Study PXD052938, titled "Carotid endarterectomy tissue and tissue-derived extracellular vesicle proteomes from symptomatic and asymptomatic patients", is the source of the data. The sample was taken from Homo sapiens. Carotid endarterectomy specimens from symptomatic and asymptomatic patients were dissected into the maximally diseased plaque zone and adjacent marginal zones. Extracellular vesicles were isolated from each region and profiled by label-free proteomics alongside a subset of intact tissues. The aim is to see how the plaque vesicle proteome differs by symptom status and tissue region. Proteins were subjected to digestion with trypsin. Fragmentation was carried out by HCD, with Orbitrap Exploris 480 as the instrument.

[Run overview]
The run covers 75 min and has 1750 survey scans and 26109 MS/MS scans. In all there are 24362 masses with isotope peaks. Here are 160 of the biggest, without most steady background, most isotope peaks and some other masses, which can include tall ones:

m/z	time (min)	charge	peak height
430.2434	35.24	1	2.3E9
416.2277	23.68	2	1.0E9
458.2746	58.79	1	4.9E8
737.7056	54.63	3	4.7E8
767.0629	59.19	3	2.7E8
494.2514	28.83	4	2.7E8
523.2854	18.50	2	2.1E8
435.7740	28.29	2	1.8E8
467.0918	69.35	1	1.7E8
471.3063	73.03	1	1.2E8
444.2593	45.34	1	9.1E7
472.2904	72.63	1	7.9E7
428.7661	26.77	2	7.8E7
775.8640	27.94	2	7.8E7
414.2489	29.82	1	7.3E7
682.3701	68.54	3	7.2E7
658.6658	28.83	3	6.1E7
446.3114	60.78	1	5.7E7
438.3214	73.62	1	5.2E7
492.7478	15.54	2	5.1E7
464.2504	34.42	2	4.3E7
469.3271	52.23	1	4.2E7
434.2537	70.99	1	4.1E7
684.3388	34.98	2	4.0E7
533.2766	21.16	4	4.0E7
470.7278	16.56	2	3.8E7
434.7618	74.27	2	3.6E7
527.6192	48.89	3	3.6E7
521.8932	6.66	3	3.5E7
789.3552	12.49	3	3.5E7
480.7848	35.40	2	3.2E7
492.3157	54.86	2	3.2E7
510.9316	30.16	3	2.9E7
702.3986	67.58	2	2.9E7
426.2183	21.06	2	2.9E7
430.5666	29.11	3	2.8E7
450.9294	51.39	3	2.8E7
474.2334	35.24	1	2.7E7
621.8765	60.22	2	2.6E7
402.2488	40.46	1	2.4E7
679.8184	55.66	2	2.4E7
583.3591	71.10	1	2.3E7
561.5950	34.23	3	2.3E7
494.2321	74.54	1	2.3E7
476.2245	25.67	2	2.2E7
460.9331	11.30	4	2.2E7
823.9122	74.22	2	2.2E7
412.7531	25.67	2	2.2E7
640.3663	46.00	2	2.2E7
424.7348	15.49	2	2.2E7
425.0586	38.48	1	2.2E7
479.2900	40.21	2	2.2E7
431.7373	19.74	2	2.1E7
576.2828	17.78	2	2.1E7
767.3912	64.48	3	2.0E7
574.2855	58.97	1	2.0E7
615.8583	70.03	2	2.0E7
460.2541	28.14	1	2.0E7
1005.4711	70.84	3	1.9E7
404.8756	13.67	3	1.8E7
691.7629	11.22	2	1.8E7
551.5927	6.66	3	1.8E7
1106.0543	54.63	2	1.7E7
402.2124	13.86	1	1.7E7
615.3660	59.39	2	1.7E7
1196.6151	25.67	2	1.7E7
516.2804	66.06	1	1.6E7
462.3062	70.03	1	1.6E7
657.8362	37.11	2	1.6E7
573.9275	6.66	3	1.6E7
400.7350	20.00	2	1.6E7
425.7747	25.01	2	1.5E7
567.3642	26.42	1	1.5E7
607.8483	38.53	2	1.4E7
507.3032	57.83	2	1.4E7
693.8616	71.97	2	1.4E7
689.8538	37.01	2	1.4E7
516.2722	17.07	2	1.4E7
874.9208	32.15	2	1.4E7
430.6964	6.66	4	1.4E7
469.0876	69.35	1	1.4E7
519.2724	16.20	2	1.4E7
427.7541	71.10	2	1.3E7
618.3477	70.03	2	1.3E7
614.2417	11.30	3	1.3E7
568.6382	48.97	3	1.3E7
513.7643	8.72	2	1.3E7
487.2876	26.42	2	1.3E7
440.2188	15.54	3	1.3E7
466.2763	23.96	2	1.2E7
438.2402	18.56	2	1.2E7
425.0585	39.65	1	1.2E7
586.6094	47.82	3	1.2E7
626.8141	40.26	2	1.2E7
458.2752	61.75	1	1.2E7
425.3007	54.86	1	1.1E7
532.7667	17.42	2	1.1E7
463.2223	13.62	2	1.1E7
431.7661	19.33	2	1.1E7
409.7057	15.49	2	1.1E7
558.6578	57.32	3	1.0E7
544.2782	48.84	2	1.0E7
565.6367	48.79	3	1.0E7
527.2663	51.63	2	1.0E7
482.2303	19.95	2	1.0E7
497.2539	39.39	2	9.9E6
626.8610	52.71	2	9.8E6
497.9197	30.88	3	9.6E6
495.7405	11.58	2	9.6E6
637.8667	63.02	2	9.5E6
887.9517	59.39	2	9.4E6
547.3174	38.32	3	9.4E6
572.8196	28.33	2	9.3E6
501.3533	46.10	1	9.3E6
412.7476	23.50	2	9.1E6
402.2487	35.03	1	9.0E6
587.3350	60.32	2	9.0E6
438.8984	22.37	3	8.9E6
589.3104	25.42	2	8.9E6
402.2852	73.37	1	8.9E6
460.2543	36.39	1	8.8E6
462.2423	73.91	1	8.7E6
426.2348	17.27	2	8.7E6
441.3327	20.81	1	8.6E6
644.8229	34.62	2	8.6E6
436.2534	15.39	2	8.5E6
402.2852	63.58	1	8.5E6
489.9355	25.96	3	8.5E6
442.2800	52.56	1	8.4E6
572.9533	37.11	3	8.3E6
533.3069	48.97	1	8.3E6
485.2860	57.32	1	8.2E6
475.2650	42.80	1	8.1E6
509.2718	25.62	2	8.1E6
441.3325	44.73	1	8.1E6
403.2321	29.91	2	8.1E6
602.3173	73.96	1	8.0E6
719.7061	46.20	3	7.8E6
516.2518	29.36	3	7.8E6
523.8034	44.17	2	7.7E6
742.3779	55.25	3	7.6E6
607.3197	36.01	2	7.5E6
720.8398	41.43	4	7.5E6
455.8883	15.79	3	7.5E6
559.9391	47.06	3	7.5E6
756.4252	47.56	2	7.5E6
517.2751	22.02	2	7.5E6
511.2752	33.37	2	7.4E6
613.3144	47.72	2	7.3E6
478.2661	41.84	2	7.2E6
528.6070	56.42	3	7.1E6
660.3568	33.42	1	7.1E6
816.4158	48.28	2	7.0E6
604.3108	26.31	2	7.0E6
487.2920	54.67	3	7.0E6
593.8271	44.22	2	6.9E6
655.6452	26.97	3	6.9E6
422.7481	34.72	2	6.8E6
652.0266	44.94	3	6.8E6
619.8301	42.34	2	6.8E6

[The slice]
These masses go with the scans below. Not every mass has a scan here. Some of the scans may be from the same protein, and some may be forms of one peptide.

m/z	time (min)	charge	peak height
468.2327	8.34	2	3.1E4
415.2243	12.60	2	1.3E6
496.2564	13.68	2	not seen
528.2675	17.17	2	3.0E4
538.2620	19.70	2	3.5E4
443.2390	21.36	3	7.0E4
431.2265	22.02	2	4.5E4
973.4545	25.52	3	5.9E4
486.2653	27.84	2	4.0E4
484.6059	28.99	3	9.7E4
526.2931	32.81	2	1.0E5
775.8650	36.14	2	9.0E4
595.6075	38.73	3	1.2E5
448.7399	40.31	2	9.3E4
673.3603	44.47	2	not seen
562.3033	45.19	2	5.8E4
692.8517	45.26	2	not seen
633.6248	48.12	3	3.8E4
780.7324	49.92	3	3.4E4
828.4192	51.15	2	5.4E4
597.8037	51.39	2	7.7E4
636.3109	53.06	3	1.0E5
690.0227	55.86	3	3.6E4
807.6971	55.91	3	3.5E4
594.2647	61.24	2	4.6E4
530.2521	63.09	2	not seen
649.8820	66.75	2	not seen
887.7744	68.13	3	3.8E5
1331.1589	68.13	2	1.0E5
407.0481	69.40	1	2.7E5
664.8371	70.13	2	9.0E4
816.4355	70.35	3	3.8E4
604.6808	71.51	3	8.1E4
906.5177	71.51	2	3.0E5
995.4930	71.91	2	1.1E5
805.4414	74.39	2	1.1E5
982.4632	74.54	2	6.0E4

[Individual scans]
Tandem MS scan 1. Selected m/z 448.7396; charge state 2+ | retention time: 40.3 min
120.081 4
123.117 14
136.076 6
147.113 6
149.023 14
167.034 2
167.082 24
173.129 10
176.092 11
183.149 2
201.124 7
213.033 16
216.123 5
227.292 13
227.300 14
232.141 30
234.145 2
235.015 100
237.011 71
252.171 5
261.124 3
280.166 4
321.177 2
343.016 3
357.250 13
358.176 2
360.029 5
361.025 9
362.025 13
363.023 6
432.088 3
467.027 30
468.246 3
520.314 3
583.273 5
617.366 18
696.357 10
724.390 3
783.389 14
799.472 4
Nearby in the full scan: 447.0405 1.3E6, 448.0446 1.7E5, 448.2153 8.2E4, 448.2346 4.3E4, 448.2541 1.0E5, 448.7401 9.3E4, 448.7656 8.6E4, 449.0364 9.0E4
Annotated peaks:
147.11  y1 +K
234.15  y2 +S
321.18  y3 +S
468.25  y4 +F
583.27  y5 +D
696.36  y6 +L
783.39  y7 +S
201.12  b2 +LS
173.13  a2
120.08  imm(F)
Candidate peptides:
#1 LSLDFSSK | 90%

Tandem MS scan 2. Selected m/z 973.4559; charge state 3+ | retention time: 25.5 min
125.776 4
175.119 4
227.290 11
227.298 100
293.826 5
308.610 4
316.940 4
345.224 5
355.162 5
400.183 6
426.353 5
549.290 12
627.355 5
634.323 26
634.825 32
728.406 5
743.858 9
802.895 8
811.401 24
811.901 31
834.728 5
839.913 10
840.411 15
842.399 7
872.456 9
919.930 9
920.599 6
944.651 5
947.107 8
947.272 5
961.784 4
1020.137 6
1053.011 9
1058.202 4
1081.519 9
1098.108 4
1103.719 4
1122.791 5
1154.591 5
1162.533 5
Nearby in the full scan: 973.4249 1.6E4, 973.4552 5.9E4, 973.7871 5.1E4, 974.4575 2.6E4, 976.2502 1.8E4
Annotated peaks:
175.12  y1 +R
345.22  y3 +GI
627.36  y6 +GPQ
728.41  y7 +T
872.46  y9 +GS
549.29  y11^2 +PQ
1154.59  y12 +G
634.32  y13^2 +P[Oxidation]
811.40  y17^2
839.91  y18^2 +G
400.18  b5
355.16  int SGPP[Oxidation]
634.83  y13^2 isotope
811.90  y17^2 isotope
840.41  y18^2 isotope
Candidate peptides:
#1 GPTGSP[Oxidation]GTSGPP[Oxidation]GSAGPP[Oxidation]GSP[Oxidation]GPQGSTGPQGIR | 30%

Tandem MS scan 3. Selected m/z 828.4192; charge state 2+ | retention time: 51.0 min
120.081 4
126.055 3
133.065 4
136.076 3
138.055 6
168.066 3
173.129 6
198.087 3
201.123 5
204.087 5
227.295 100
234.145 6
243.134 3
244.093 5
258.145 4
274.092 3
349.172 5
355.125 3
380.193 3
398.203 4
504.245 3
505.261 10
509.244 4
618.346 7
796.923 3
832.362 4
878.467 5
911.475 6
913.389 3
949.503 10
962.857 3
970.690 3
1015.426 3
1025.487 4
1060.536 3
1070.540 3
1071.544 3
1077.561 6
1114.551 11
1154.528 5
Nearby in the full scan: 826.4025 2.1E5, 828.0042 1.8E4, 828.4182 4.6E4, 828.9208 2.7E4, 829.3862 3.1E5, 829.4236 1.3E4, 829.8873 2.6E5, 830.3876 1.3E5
Annotated peaks:
234.15  y2 +SK
349.17  y3 +D
505.26  y5 +GV
618.35  y6 +L
878.47  y8 +M[Oxidation]I
949.50  y9 +A
1077.56  y10 +Q
201.12  b2 +SL
258.15  b3 +G
1060.54  y10-NH3
398.20  b5-H2O
173.13  a2
136.08  imm(Y)
Candidate peptides:
#1 SLGSAYQAM[Oxidation]ILGVDSK | 99%

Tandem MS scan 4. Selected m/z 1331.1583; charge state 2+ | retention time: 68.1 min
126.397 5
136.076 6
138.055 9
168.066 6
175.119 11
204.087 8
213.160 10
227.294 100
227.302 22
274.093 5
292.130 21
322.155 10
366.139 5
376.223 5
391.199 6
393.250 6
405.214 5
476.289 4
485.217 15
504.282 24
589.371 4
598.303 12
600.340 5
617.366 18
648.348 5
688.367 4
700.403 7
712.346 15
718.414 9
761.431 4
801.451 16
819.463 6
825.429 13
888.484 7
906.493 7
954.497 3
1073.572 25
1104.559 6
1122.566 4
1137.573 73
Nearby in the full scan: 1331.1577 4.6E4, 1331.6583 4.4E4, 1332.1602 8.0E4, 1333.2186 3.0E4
Annotated peaks:
175.12  y1 +R
322.16  y2 +M[Oxidation]
485.22  y3 +Y
598.30  y4 +L
712.35  y5 +N
825.43  y6 +L
1137.57  y9 +PSQ
213.16  b2 +LV
376.22  b3 +Y
504.28  b4 +Q
617.37  b5 +I
718.41  b6 +T
819.46  b7 +T
906.49  b8 +S
1122.57  b10 +SE
648.35  y5-CH4SO
761.43  y6-CH4SO
1073.57  y9-CH4SO
600.34  b5-NH3
700.40  b6-H2O
801.45  b7-H2O
888.48  b8-H2O
1104.56  b10-H2O
476.29  a4
589.37  a5
292.13  int YQ
391.20  int VYQ
405.21  int YQI
136.08  imm(Y)
Candidate peptides:
#1 LVYQITTSSESLSDPSQLNLYM[Oxidation]R | 99%

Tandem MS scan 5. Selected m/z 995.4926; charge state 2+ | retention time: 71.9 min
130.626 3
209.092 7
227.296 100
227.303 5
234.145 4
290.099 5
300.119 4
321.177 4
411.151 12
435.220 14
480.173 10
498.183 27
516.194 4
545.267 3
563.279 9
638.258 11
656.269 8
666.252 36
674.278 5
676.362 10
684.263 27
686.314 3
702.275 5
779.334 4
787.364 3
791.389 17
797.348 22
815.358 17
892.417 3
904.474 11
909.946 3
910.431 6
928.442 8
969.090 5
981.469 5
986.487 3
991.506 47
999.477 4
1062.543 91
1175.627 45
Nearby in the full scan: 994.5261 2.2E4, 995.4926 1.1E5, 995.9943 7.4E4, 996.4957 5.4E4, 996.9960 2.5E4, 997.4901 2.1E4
Annotated peaks:
234.15  y2 +SK
321.18  y3 +S
435.22  y4 +N
563.28  y5 +Q
676.36  y6 +L
791.39  y7 +D
904.47  y8 +L
991.51  y9 +S
1062.54  y10 +A
1175.63  y11 +I
516.19  b5
702.28  b6 +W
815.36  b7 +L
928.44  b8 +I
999.48  b9 +A
545.27  y5-H2O
209.09  b2-H2O
411.15  b4-H2O
498.18  b5-H2O
684.26  b6-H2O
797.35  b7-H2O
910.43  b8-H2O
981.47  b9-H2O
674.28  a6
787.36  a7
986.49  parent-H2O^2
290.10  int SDS
300.12  int PSD
686.31  int PSDSWL
Candidate peptides:
#1 EPSDSWLIASLDLQNSSK | 99%

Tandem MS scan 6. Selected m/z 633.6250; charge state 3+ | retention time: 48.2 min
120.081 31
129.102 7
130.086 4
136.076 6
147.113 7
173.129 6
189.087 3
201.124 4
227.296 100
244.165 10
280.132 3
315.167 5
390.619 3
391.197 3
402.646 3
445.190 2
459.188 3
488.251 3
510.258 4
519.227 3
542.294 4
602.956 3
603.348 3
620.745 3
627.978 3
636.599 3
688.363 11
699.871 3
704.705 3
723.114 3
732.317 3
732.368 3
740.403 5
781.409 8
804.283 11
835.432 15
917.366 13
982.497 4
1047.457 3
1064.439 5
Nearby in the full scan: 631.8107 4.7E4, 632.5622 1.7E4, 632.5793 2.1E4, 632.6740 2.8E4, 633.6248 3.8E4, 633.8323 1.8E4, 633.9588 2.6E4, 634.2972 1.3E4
Annotated peaks:
147.11  y1 +K
688.36  y7
835.43  y8 +F
982.50  y9 +F
804.28  b7
402.65  b7^2
917.37  b8 +L
459.19  b8^2
1064.44  b9 +F
129.10  y1-H2O
130.09  y1-NH3
315.17  y3-H2O
120.08  imm(F)
Candidate peptides:
#1 TEH[Oxidation]GSEM[Oxidation]LFFGNAIEGK | 35%

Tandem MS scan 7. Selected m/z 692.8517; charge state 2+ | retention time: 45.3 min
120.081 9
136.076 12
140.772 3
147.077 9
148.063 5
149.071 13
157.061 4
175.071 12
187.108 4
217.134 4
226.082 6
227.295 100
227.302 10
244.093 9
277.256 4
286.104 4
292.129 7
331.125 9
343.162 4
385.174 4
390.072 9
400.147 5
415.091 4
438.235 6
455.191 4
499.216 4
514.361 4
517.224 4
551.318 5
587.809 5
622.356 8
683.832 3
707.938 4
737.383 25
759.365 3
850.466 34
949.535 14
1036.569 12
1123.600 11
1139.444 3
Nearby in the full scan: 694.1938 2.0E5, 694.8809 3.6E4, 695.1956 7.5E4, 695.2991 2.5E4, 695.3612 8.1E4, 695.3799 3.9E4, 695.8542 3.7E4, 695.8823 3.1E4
Annotated peaks:
438.24  y3 +QYK
551.32  y4 +L
622.36  y5 +A
737.38  y6 +D
850.47  y7 +I
949.54  y8 +V
1036.57  y9 +S
1123.60  y10 +S
175.07  b2 +SS
157.06  b2-H2O
244.09  b3-H2O
331.13  b4-H2O
517.22  b6-H2O
147.08  a2
187.11  int SV
292.13  int QY
136.08  imm(Y)
Candidate peptides:
#1 SSSSSVIDALQYK | 99%

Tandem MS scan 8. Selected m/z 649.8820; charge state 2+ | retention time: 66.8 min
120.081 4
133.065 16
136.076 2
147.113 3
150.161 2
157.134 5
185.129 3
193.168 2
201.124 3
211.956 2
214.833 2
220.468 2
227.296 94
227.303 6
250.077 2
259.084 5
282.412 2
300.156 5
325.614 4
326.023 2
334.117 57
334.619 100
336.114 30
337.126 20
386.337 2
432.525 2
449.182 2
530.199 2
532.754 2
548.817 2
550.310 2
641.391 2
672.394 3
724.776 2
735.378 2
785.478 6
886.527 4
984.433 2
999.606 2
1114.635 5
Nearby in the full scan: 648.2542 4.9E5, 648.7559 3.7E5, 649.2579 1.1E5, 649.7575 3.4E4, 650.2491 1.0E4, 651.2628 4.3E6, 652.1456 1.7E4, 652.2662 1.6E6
Annotated peaks:
147.11  y1 +K
672.39  y6
785.48  y7 +L
886.53  y8 +T
999.61  y9 +L
1114.64  y10 +D
185.13  b2 +LA
300.16  b3 +D
548.82  y10-H2O^2
157.13  a2
Candidate peptides:
#1 LADLTLLDSPIK | 90%

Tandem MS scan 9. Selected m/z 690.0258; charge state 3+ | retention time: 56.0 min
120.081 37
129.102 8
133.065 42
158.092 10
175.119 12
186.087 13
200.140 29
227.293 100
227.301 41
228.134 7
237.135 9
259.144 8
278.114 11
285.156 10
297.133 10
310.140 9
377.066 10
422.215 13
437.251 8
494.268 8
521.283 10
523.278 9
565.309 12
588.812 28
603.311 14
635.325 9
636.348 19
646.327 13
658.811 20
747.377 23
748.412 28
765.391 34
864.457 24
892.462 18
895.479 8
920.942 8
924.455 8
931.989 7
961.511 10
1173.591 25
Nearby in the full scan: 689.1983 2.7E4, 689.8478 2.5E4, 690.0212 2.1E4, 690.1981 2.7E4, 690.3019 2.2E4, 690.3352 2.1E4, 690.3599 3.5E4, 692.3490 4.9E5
Annotated peaks:
175.12  y1 +R
437.25  y3 +YV
565.31  y4 +Q
636.35  y5 +A
765.39  y6 +E
864.46  y7 +V
961.51  y8 +P
1173.59  y10 +ET[Dehydrated]
892.46  y15^2
186.09  b2 +NA
285.16  b3 +V
422.22  b4 +H
521.28  b5 +V
635.33  b6 +N
748.41  b7 +L
895.48  b8 +F
747.38  y6-H2O
158.09  a2
200.14  int NL-CO
228.13  int NL
237.14  int VH
310.14  int ET[Dehydrated]P
120.08  imm(F)
Candidate peptides:
#1 NAVHVNLFET[Dehydrated]PVEAQYVR | 65%
#2 NAVHVNLFE[Dehydrated]TPVEAQYVR | 25%

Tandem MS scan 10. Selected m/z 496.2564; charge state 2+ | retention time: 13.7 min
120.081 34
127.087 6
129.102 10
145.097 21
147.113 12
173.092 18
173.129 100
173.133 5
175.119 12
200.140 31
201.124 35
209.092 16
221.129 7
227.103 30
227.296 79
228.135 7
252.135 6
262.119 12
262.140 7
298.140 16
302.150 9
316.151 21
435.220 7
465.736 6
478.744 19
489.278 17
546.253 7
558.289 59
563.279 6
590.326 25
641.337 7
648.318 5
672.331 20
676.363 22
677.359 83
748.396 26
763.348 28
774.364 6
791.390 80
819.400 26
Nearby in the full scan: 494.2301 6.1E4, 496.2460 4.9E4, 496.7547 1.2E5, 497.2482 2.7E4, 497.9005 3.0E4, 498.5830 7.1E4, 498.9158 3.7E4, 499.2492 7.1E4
Relative to scan 5, the neutral mass is about 998.47 Da lighter. The peaks in common include that scan's y4, y5, y6 and y7.
Annotated peaks:
147.11  y1 +K
435.22  y4 +NSS
563.28  y5 +Q
676.36  y6 +L
791.39  y7 +D
201.12  b2 +SL
316.15  b3 +D
129.10  y1-H2O
546.25  y5-NH3
774.36  y7-NH3
298.14  b3-H2O
173.13  a2
Candidate peptides:
#1 SLDLQNSSK | 99%

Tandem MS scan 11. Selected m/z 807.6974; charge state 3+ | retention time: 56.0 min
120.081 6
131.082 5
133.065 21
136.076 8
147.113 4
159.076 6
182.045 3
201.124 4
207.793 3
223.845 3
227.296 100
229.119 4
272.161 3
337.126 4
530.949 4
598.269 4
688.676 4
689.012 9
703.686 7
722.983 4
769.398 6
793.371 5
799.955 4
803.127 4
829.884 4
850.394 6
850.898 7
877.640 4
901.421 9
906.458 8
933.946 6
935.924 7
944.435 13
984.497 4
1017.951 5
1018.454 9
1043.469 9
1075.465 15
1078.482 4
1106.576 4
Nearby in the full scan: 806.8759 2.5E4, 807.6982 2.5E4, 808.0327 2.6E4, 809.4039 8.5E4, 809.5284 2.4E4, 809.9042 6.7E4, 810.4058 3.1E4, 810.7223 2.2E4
Annotated peaks:
769.40  y6
906.46  y7 +H
1106.58  y9 +SL
793.37  y13^2
850.39  y14^2 +N
944.44  y16^2 +ST
1017.95  y17^2 +M[Oxidation]
1075.47  y18^2 +D
159.08  b2 +SA
272.16  b3 +I
935.92  y16-NH3^2
1043.47  y18-CH4SO^2
131.08  a2
120.08  imm(F)
136.08  imm(Y)
850.90  y14^2 isotope
1018.45  y17^2 isotope
Candidate peptides:
#1 SAIDM[Oxidation]STNYNSDSLHFSNVFR | 90%

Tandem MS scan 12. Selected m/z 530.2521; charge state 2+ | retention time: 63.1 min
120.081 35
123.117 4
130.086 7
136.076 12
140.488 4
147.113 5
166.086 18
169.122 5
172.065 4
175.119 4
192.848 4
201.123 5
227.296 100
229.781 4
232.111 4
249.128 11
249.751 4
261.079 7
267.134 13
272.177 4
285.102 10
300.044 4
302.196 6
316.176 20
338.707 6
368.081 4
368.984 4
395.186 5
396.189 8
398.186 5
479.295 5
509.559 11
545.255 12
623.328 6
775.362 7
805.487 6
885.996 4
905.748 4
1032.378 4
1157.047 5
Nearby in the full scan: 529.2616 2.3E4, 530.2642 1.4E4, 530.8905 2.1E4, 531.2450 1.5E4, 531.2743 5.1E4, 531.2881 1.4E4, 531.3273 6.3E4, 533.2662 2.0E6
Annotated peaks:
166.09  y1 +F
267.13  y2 +T
285.10  b2 +M[Oxidation]H
398.19  b3 +I
545.26  b4 +F
775.36  b6-H2O
396.19  int FFT
120.08  imm(F)
Candidate peptides:
#1 M[Oxidation]HIFFTTF | 95%

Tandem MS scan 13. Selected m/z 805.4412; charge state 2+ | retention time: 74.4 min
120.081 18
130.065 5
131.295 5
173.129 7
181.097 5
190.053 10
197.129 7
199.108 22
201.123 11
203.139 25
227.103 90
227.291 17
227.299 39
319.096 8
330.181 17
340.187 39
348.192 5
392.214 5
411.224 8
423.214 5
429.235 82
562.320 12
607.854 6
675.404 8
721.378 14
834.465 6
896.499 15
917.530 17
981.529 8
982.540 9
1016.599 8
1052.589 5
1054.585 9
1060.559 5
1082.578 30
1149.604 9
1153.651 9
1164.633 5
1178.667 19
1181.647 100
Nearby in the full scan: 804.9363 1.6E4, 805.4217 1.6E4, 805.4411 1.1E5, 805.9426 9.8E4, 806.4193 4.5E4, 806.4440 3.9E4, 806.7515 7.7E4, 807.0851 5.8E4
Annotated peaks:
203.14  y2 +LA
429.24  y4 +PE
1149.60  y10
201.12  b2 +VT
348.19  b3 +F
896.50  b8
1082.58  b9 +W
1181.65  b10 +V
411.22  y4-H2O
330.18  b3-H2O
173.13  a2
1054.59  a9
1153.65  a10
197.13  int VP
199.11  int PE-CO
227.10  int PE
340.19  int PEL
423.21  int HWV
120.08  imm(F)
Candidate peptides:
#1 VTFLGLQHWVPELA | 99%

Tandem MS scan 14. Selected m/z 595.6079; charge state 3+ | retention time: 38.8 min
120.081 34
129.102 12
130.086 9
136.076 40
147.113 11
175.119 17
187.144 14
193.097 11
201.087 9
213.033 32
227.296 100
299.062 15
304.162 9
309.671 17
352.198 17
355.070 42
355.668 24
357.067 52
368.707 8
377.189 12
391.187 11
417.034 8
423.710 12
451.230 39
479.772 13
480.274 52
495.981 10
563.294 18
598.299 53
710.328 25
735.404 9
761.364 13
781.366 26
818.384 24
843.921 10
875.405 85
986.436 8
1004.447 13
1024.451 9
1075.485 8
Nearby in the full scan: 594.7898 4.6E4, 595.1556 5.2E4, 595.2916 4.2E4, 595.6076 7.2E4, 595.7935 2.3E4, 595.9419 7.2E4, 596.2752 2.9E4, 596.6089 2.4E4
Annotated peaks:
175.12  y1 +R
304.16  y2 +E
451.23  y3 +F
598.30  y4 +F
761.36  y5 +Y
818.38  y6 +G
875.41  y7 +G
1004.45  y8 +E
1075.49  y9 +A
352.20  b3 +TLH
563.29  b6 +PGG
710.33  b7 +M[Oxidation]
355.67  b7^2
781.37  b8 +A
391.19  b8^2
1024.45  b11 +EGG
986.44  y8-H2O
187.14  a2
201.09  int AE
120.08  imm(F)
136.08  imm(Y)
Candidate peptides:
#1 TLHPGGM[Oxidation]AEGGYFFER | 99%

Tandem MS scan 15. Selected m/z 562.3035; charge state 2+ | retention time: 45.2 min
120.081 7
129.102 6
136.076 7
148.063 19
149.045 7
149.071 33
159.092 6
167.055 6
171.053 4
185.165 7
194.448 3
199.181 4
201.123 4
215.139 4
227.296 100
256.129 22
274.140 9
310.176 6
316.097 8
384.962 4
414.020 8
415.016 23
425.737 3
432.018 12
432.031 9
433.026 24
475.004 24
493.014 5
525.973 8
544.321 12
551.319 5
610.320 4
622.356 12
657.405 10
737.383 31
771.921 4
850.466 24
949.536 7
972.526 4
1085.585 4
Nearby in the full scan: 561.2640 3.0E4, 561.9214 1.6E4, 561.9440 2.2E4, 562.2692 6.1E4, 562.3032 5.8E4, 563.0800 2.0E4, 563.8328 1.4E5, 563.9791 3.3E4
Compared with scan 7, the neutral mass is about 261.10 Da lighter. Recurring here: that scan's y4, y5, y6, y7 and y8.
Annotated peaks:
310.18  y2 +YK
551.32  y4 +LQ
622.36  y5 +A
737.38  y6 +D
850.47  y7 +I
425.74  y7^2
949.54  y8 +V
274.14  b3 +SSV
129.10  y1-H2O
256.13  b3-H2O
136.08  imm(Y)
Candidate peptides:
#1 SSVIDALQYK | 99%

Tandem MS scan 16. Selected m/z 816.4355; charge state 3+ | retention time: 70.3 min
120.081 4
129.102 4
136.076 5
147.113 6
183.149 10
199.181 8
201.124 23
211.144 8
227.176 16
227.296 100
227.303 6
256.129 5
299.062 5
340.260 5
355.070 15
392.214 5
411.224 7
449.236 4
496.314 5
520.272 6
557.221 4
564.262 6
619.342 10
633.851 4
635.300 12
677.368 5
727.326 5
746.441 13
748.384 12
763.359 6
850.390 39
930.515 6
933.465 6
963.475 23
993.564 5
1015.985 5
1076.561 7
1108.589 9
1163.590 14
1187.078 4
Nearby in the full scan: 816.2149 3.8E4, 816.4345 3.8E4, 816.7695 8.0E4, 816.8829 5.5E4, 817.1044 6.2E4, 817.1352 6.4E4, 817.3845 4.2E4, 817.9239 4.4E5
Annotated peaks:
147.11  y1 +K
449.24  y4 +NTS
564.26  y5 +D
635.30  y6 +A
763.36  y7 +Q
850.39  y8 +S
963.48  y9 +L
1076.56  y10 +I
1163.59  y11 +S
227.18  b2 +LL
340.26  b3 +I
930.52  b9
129.10  y1-H2O
496.31  b5-H2O
199.18  a2
256.13  int SPA
Candidate peptides:
#1 LLISSLSESPASVSILSQADNTSK | 99%

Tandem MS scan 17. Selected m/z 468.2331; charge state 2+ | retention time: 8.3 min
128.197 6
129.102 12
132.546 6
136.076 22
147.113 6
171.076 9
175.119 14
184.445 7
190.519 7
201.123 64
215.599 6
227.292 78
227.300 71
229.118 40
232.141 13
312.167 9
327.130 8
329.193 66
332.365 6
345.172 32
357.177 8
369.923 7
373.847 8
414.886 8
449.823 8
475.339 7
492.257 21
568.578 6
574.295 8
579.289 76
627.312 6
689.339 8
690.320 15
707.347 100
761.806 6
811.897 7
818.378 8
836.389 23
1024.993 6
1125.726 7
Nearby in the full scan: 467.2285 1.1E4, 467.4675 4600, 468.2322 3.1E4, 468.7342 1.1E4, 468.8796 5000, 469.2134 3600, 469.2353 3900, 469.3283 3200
Annotated peaks:
175.12  y1 +R
232.14  y2 +G
329.19  y3 +P
492.26  y4 +Y
579.29  y5 +S
707.35  y6 +Q
836.39  y7 +E
229.12  b2 +VE
357.18  b3 +Q
312.17  y3-NH3
689.34  y6-H2O
690.32  y6-NH3
345.17  y6-H2O^2
818.38  y7-H2O
201.12  a2
136.08  imm(Y)
Candidate peptides:
#1 VEQSYPGR | 99%

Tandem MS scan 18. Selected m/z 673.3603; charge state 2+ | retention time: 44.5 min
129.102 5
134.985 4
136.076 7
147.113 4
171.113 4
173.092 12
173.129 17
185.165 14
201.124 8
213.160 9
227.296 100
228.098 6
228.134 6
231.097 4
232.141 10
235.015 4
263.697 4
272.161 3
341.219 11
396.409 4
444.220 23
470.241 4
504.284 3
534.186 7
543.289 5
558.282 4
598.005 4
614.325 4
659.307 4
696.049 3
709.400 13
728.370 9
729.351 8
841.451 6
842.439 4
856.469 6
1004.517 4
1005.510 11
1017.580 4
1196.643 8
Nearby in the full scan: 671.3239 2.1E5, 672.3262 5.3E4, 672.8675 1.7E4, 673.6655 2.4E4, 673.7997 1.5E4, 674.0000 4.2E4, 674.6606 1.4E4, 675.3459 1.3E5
Annotated peaks:
232.14  y2 +GR
444.22  y4 +PD
543.29  y5 +V
614.33  y6 +A
729.35  y7 +N[Deamidated]
842.44  y8 +L
1005.51  y9 +Y
213.16  b2 +LV
341.22  b3 +Q
504.28  b4 +Y
558.28  y10-H2O^2
185.17  a2
136.08  imm(Y)
Candidate peptides:
#1 LVQYLN[Deamidated]AVPDGR | 95%

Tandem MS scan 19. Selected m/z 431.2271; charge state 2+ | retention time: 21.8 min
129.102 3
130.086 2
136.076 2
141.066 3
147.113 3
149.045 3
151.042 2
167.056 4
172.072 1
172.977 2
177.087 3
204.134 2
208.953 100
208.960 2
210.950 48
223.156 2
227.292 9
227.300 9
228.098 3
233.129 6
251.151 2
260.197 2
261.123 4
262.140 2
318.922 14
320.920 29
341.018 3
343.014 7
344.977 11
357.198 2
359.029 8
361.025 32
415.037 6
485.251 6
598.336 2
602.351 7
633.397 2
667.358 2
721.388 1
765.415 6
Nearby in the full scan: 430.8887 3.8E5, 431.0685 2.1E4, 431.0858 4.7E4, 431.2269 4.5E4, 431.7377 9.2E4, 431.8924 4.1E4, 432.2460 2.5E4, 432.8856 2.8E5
Annotated peaks:
177.09  y2 +SA
251.15  b2 +HI
485.25  b4 +YA
598.34  b5 +I
667.36  b6-H2O
223.16  a2
136.08  imm(Y)
Candidate peptides:
#1 HIYAISSA | 70%

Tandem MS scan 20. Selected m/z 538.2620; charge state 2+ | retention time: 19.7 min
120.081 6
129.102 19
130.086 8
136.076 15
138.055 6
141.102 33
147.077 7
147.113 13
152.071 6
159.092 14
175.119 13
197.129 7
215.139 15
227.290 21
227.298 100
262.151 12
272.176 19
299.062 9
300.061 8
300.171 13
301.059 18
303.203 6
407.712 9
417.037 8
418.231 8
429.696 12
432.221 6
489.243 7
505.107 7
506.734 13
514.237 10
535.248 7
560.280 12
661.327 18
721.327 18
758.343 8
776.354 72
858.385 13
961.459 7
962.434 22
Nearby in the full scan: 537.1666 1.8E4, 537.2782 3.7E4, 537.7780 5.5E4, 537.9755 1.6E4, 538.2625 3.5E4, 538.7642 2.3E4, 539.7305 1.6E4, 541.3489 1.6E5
Annotated peaks:
175.12  y1 +R
432.22  y3 +QE
489.24  y4 +G
560.28  y5 +A
661.33  y6 +T
776.35  y7 +D
962.43  y8 +W
300.17  b2 +IW
758.34  y7-H2O
272.18  a2
159.09  imm(W)
Candidate peptides:
#1 IWDTAGQER | 65%
#2 LWDTAGQER | 35%

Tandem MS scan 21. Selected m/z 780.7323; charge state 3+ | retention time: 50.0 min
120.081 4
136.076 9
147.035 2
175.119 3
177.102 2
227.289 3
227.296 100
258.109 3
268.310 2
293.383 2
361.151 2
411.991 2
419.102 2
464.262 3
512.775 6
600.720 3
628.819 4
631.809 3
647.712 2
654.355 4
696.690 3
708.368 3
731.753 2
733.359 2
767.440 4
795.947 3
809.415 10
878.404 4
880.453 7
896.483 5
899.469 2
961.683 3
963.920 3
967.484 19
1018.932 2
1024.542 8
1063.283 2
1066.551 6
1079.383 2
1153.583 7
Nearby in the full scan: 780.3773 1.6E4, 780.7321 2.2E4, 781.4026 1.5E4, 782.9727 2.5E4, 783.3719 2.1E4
Annotated peaks:
175.12  y1 +R
708.37  y5
809.42  y6 +T
880.45  y7 +A
967.48  y8 +S
1066.55  y9 +V
1153.58  y10 +S
654.36  b6
767.44  b7 +I
896.48  b8 +E
1024.54  b9 +Q
512.78  b9^2
628.82  b11-H2O^2
136.08  imm(Y)
Candidate peptides:
#1 LRPTGEIEQYSVSATYELQR | 99%

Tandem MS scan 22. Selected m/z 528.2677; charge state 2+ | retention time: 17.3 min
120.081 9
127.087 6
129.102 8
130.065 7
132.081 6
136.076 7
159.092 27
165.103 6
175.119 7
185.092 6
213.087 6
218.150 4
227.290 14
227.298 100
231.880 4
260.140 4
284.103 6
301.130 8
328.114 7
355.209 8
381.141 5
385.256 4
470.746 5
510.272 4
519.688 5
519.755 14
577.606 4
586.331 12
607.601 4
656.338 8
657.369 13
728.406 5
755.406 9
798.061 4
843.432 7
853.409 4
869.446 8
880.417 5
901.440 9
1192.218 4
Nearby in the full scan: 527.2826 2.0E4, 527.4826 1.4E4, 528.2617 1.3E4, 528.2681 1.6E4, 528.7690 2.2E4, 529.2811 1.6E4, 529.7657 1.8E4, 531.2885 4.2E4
Annotated peaks:
218.15  y2 +AK
355.21  y3 +H
656.34  y6 +DSV
755.41  y7 +V
869.45  y8 +N
301.13  b2 +WN
129.10  y1-H2O
284.10  b2-NH3
519.76  parent-NH3^2
159.09  imm(W)
Candidate peptides:
#1 WNVDSVHAK | 99%

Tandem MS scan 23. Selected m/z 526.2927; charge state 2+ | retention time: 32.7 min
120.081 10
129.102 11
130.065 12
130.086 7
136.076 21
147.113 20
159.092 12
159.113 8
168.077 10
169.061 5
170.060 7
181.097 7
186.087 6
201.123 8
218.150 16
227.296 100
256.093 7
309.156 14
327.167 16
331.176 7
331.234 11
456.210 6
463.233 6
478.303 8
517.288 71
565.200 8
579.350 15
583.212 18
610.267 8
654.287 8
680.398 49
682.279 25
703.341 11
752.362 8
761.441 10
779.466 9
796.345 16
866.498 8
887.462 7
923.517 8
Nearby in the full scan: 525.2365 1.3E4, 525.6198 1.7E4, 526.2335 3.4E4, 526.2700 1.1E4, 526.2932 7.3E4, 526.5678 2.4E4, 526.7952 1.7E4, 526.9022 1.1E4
Annotated peaks:
147.11  y1 +K
218.15  y2 +A
331.23  y3 +L
478.30  y4 +F
579.35  y5 +T
680.40  y6 +T
779.47  y7 +V
866.50  y8 +S
923.52  y9 +G
186.09  b2 +QG
129.10  y1-H2O
130.09  y1-NH3
201.12  y2-NH3
168.08  b2-H2O
169.06  b2-NH3
256.09  b3-NH3
456.21  b5-NH3
703.34  b7-H2O
887.46  b9-H2O
517.29  parent-H2O^2
120.08  imm(F)
Candidate peptides:
#1 QGSVTTFLAK | 99%

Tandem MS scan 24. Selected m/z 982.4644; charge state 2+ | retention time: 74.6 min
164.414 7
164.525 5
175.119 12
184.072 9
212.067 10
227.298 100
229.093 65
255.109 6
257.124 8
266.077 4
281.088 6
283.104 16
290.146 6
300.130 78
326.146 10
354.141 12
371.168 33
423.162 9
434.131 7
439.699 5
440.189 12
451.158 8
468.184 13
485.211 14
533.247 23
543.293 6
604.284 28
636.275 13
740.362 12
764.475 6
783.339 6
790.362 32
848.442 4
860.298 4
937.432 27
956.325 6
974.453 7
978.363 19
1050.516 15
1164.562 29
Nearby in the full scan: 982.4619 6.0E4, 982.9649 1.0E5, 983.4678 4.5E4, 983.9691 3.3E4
Annotated peaks:
175.12  y1 +R
290.15  y2 +D
533.25  y4 +GW
604.28  y5 +A
790.36  y6 +W
937.43  y7 +F
1050.52  y8 +L
1164.56  y9 +N
740.36  y12^2 +PAF
229.09  b2 +NN
300.13  b3 +A
371.17  b4 +A
485.21  b5 +N
212.07  b2-NH3
283.10  b3-NH3
354.14  b4-NH3
468.18  b5-NH3
636.28  b7-NH3
783.34  b8-NH3
257.12  int NAA
543.29  int PAFNL
Candidate peptides:
#1 NNAANPAFNLFWAGWDR | 99%

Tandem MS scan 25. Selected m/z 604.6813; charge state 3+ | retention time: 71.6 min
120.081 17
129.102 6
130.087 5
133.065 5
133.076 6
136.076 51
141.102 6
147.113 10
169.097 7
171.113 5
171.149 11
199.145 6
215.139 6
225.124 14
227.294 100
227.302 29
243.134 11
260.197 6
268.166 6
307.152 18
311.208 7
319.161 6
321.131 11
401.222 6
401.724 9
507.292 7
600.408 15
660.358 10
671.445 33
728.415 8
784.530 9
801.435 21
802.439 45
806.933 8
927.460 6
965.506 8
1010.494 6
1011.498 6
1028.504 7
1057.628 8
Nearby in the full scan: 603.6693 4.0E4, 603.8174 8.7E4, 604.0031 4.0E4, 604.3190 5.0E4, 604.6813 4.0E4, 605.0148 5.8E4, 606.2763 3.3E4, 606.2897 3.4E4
Annotated peaks:
147.11  y1 +K
260.20  y2 +I
600.41  y5 +LNI
671.45  y6 +A
784.53  y7 +I
1057.63  y10 +GDT
171.11  b2 +IG
268.17  b3 +P
507.29  b6 +APA
927.46  b10
1028.50  b11 +T
129.10  y1-H2O
130.09  y1-NH3
728.42  y14-H2O^2
1010.49  b11-H2O
120.08  imm(F)
1011.50  b11-H2O isotope
Candidate peptides:
#1 IGPAPAFTGDTIALNIIK | 99%

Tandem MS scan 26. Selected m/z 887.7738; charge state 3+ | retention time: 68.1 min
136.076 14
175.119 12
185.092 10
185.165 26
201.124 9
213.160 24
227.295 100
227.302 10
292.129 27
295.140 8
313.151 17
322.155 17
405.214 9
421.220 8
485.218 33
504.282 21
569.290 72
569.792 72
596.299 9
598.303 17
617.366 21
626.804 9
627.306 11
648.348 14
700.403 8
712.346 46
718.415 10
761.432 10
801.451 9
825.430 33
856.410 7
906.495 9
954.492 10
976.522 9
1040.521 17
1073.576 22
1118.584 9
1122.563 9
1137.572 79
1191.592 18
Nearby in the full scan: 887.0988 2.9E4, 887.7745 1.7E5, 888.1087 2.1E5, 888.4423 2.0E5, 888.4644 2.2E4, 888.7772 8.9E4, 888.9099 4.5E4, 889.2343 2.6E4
The same neutral mass as scan 4, in a different charge state and at about the same time. The peaks in common include that scan's b10, y1, y2, y3, y4, y5, y6 and y9.
Annotated peaks:
175.12  y1 +R
322.16  y2 +M[Oxidation]
485.22  y3 +Y
598.30  y4 +L
712.35  y5 +N
825.43  y6 +L
1040.52  y8 +SQ
1137.57  y9 +P
569.29  y9^2
626.80  y10^2 +D
213.16  b2 +LV
504.28  b4 +YQ
617.37  b5 +I
718.42  b6 +T
906.50  b8 +TS
1122.56  b10 +SE
421.22  y3-CH4SO
648.35  y5-CH4SO
761.43  y6-CH4SO
976.52  y8-CH4SO
1073.58  y9-CH4SO
700.40  b6-H2O
801.45  b7-H2O
1191.59  b11-H2O
185.17  a2
185.09  int PS
201.12  int SL
292.13  int YQ
295.14  int PSQ-H2O
313.15  int PSQ
405.21  int YQI
136.08  imm(Y)
569.79  y9^2 isotope
627.31  y10^2 isotope
Candidate peptides:
#1 LVYQITTSSESLSDPSQLNLYM[Oxidation]R | 99%

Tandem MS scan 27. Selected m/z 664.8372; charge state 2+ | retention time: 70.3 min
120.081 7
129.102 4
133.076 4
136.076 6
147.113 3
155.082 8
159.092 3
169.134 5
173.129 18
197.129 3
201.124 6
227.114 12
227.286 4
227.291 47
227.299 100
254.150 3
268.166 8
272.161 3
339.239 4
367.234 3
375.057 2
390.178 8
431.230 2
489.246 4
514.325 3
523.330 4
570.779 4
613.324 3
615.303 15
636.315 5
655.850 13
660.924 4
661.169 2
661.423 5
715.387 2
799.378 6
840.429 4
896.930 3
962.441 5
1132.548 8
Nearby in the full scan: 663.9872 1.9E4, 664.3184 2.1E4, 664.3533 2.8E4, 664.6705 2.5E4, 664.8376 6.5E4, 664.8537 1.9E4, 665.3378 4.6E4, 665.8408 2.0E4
Annotated peaks:
227.11  y2 +HA
390.18  y3 +Y
489.25  y4 +V
636.32  y5 +F
799.38  y6 +Y
962.44  y7 +Y
1132.55  y9 +GL
615.30  y10^2 +P
197.13  b2 +VP
254.15  b3 +G
367.23  b4 +L
840.43  b7 +YYF
169.13  a2
339.24  a4
268.17  int PGL
431.23  int PGLY
120.08  imm(F)
136.08  imm(Y)
Candidate peptides:
#1 VPGLYYFVYHA | 99%

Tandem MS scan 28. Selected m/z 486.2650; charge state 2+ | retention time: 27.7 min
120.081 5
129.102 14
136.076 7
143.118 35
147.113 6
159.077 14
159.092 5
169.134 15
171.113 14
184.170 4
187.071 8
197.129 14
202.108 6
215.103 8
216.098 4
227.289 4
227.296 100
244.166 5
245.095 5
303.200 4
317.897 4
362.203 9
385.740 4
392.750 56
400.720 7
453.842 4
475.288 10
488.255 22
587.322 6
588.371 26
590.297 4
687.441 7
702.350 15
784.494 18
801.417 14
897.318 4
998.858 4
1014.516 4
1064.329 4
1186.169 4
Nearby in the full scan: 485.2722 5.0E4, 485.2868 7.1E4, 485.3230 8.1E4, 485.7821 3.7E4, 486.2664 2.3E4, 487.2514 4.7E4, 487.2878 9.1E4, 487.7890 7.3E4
Annotated peaks:
147.11  y1 +K
244.17  y2 +P
488.26  y4 +PM[Oxidation]
587.32  y5 +V
702.35  y6 +D
801.42  y7 +V
171.11  b2 +AV
129.10  y1-H2O
143.12  a2
Candidate peptides:
#1 AVVDVPM[Oxidation]PK | 99%

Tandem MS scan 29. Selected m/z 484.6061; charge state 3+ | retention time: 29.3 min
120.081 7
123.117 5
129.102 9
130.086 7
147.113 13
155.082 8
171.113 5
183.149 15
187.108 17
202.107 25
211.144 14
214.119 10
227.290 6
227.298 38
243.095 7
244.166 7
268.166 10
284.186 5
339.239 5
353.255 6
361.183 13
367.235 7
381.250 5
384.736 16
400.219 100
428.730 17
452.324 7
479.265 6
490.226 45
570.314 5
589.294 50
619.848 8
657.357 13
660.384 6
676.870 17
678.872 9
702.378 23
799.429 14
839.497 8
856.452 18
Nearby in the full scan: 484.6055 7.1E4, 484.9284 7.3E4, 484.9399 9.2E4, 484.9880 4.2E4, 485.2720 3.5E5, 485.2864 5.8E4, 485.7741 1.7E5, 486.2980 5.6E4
Annotated peaks:
147.11  y1 +K
839.50  y7
570.31  y9^2 +YH
619.85  y10^2 +V
676.87  y11^2 +N
214.12  b2 +VN
129.10  y1-H2O
130.09  y1-NH3
Candidate peptides:
#1 VNVYHHLVETLK | 90%

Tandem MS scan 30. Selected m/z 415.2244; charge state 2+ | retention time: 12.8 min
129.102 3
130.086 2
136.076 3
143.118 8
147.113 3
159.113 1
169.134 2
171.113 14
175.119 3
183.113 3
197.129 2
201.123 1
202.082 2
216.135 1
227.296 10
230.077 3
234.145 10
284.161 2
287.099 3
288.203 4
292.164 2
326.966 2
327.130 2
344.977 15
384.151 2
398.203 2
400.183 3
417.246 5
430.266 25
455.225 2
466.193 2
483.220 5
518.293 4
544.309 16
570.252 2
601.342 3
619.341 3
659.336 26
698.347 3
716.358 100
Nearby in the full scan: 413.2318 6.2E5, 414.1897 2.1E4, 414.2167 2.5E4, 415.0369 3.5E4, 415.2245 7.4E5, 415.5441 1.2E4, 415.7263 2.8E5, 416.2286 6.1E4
Annotated peaks:
147.11  y1 +K
234.15  y2 +S
430.27  y4 +PV
544.31  y5 +N
659.34  y6 +N[Deamidated]
716.36  y7 +G
171.11  b2 +LG
400.18  b4 +N[Deamidated]N
129.10  y1-H2O
130.09  y1-NH3
216.14  y2-H2O
698.35  y7-H2O
143.12  a2
169.13  int PV-CO
197.13  int PV
202.08  int N[Deamidated]N-CO
230.08  int N[Deamidated]N
284.16  int PVS
287.10  int GN[Deamidated]N
327.13  int N[Deamidated]NP
384.15  int GN[Deamidated]NP
398.20  int NPVS
Candidate peptides:
#1 LGN[Deamidated]NPVSK | 98%

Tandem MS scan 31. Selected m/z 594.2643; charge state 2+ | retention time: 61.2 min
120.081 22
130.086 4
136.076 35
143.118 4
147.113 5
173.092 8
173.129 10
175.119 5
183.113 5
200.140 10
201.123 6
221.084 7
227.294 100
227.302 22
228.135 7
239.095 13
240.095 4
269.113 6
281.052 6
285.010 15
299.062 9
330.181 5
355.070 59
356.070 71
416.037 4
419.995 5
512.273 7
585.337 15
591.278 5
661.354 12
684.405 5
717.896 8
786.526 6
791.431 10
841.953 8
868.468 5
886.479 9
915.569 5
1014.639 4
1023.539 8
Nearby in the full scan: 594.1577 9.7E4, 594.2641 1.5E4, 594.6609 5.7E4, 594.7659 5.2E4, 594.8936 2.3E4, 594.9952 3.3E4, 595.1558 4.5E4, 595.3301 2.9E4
Annotated peaks:
269.11  y2 +YS
228.14  b2 +NL
591.28  b5 +TDF
200.14  a2
120.08  imm(F)
136.08  imm(Y)
Candidate peptides:
#1 NLTDFAEQYS | 60%

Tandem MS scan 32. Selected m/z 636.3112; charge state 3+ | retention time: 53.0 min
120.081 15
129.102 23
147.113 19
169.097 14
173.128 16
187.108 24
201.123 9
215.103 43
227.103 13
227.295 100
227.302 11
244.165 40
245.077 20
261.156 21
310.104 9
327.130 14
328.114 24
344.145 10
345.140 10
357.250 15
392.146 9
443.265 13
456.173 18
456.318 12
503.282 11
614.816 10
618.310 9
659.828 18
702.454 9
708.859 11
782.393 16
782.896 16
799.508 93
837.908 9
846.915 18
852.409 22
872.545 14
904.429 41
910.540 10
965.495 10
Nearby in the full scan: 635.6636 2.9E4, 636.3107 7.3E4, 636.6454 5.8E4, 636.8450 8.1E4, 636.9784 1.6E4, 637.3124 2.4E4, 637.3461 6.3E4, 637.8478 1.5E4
Annotated peaks:
147.11  y1 +K
261.16  y2 +N
503.28  y4 +EI
618.31  y5 +D
852.41  y7 +SF
965.50  y8 +L
708.86  y12^2
782.39  y13^2 +F
846.92  y14^2 +E
904.43  y15^2 +D
215.10  b2 +VD
344.15  b3 +E
129.10  y1-H2O
837.91  y14-H2O^2
187.11  a2
392.15  int DEF
120.08  imm(F)
782.90  y13^2 isotope
Candidate peptides:
#1 VDEFVTHNLSFDEINK | 99%

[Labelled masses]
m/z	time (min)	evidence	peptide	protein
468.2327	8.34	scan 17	VEQSYPGR	CEMIP
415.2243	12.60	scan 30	LGN[Deamidated]NPVSK	APOB
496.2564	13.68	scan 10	SLDLQNSSK	MAMDC2
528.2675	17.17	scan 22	WNVDSVHAK	PARVA
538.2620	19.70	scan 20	IWDTAGQER (I or L uncertain)	RAB1A (or a close relative)
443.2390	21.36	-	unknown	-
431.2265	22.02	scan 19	HIYAISSA (uncertain)	APOB, if the peptide is right
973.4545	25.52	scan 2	GPTGSP[Oxidation]GTSGPP[Oxidation]GSAGPP[Oxidation]GSP[Oxidation]GPQGSTGPQGIR (only a guess)	COL5A2, if the peptide is right
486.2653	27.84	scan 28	AVVDVPM[Oxidation]PK	CEMIP
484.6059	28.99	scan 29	VNVYHHLVETLK	GGT5
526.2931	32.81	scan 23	QGSVTTFLAK	FBLN2
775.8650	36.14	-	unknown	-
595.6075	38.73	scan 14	TLHPGGM[Oxidation]AEGGYFFER	CEMIP
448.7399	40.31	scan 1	LSLDFSSK	APOB
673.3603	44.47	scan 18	LVQYLN[Deamidated]AVPDGR	CEMIP
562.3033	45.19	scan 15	SSVIDALQYK	APOB
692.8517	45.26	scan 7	SSSSSVIDALQYK	APOB
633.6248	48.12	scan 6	TEH[Oxidation]GSEM[Oxidation]LFFGNAIEGK (only a guess)	APOB, if the peptide is right
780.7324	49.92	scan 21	LRPTGEIEQYSVSATYELQR	APOB
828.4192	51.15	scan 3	SLGSAYQAM[Oxidation]ILGVDSK	APOB
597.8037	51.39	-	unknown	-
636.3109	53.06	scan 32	VDEFVTHNLSFDEINK	ADH5
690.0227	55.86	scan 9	NAVHVNLFET[Dehydrated]PVEAQYVR (site uncertain)	MFGE8
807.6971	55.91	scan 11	SAIDM[Oxidation]STNYNSDSLHFSNVFR	APOB
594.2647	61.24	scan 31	NLTDFAEQYS (uncertain)	APOB, if the peptide is right
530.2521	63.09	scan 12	M[Oxidation]HIFFTTF	FBLN2
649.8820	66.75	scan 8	LADLTLLDSPIK	APOB
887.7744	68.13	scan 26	LVYQITTSSESLSDPSQLNLYM[Oxidation]R	MAMDC2
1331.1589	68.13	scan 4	LVYQITTSSESLSDPSQLNLYM[Oxidation]R	MAMDC2
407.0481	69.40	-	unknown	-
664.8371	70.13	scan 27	VPGLYYFVYHA	C1QC
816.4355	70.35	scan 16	LLISSLSESPASVSILSQADNTSK	FCGBP
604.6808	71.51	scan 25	IGPAPAFTGDTIALNIIK	FBLN2
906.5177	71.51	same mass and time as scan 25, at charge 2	IGPAPAFTGDTIALNIIK	FBLN2
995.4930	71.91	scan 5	EPSDSWLIASLDLQNSSK	MAMDC2
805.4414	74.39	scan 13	VTFLGLQHWVPELA	MFGE8
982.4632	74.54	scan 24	NNAANPAFNLFWAGWDR	Protease 1 (P15636) of Achromobacter lyticus, a contaminant

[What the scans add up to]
- Scans 1, 3, 7, 8, 11, 15, 21 and 30: 8 peptides of Apolipoprotein B-100 (APOB, P04114). These scans cover residues 1005-1024, 1443-1450, 1709-1724, 1762-1769, 1877-1897, 2014-2025 and 3368-3380 of its 4563 residues. Scans 6, 19 and 31 may belong here too.
- Scans 4, 5, 10 and 26: 3 peptides of MAM domain-containing protein 2 (MAMDC2, Q7Z304). These scans cover residues 83-105 and 120-137 of its 686 residues.
- Scans 9 and 13: 2 peptides of Lactadherin (MFGE8, Q08431). These scans cover residues 93-106 and 189-206 of its 387 residues.
- Scans 12, 23 and 25: 3 peptides of Fibulin-2 (FBLN2, P98095). These scans cover residues 1106-1123 and 1165-1182 of its 1184 residues.
- Scans 14, 17, 18 and 28: 4 peptides of Cell migration-inducing and hyaluronan-binding protein (CEMIP, Q8WUJ3). These scans cover residues 167-182, 219-230, 1119-1126 and 1189-1197 of its 1361 residues.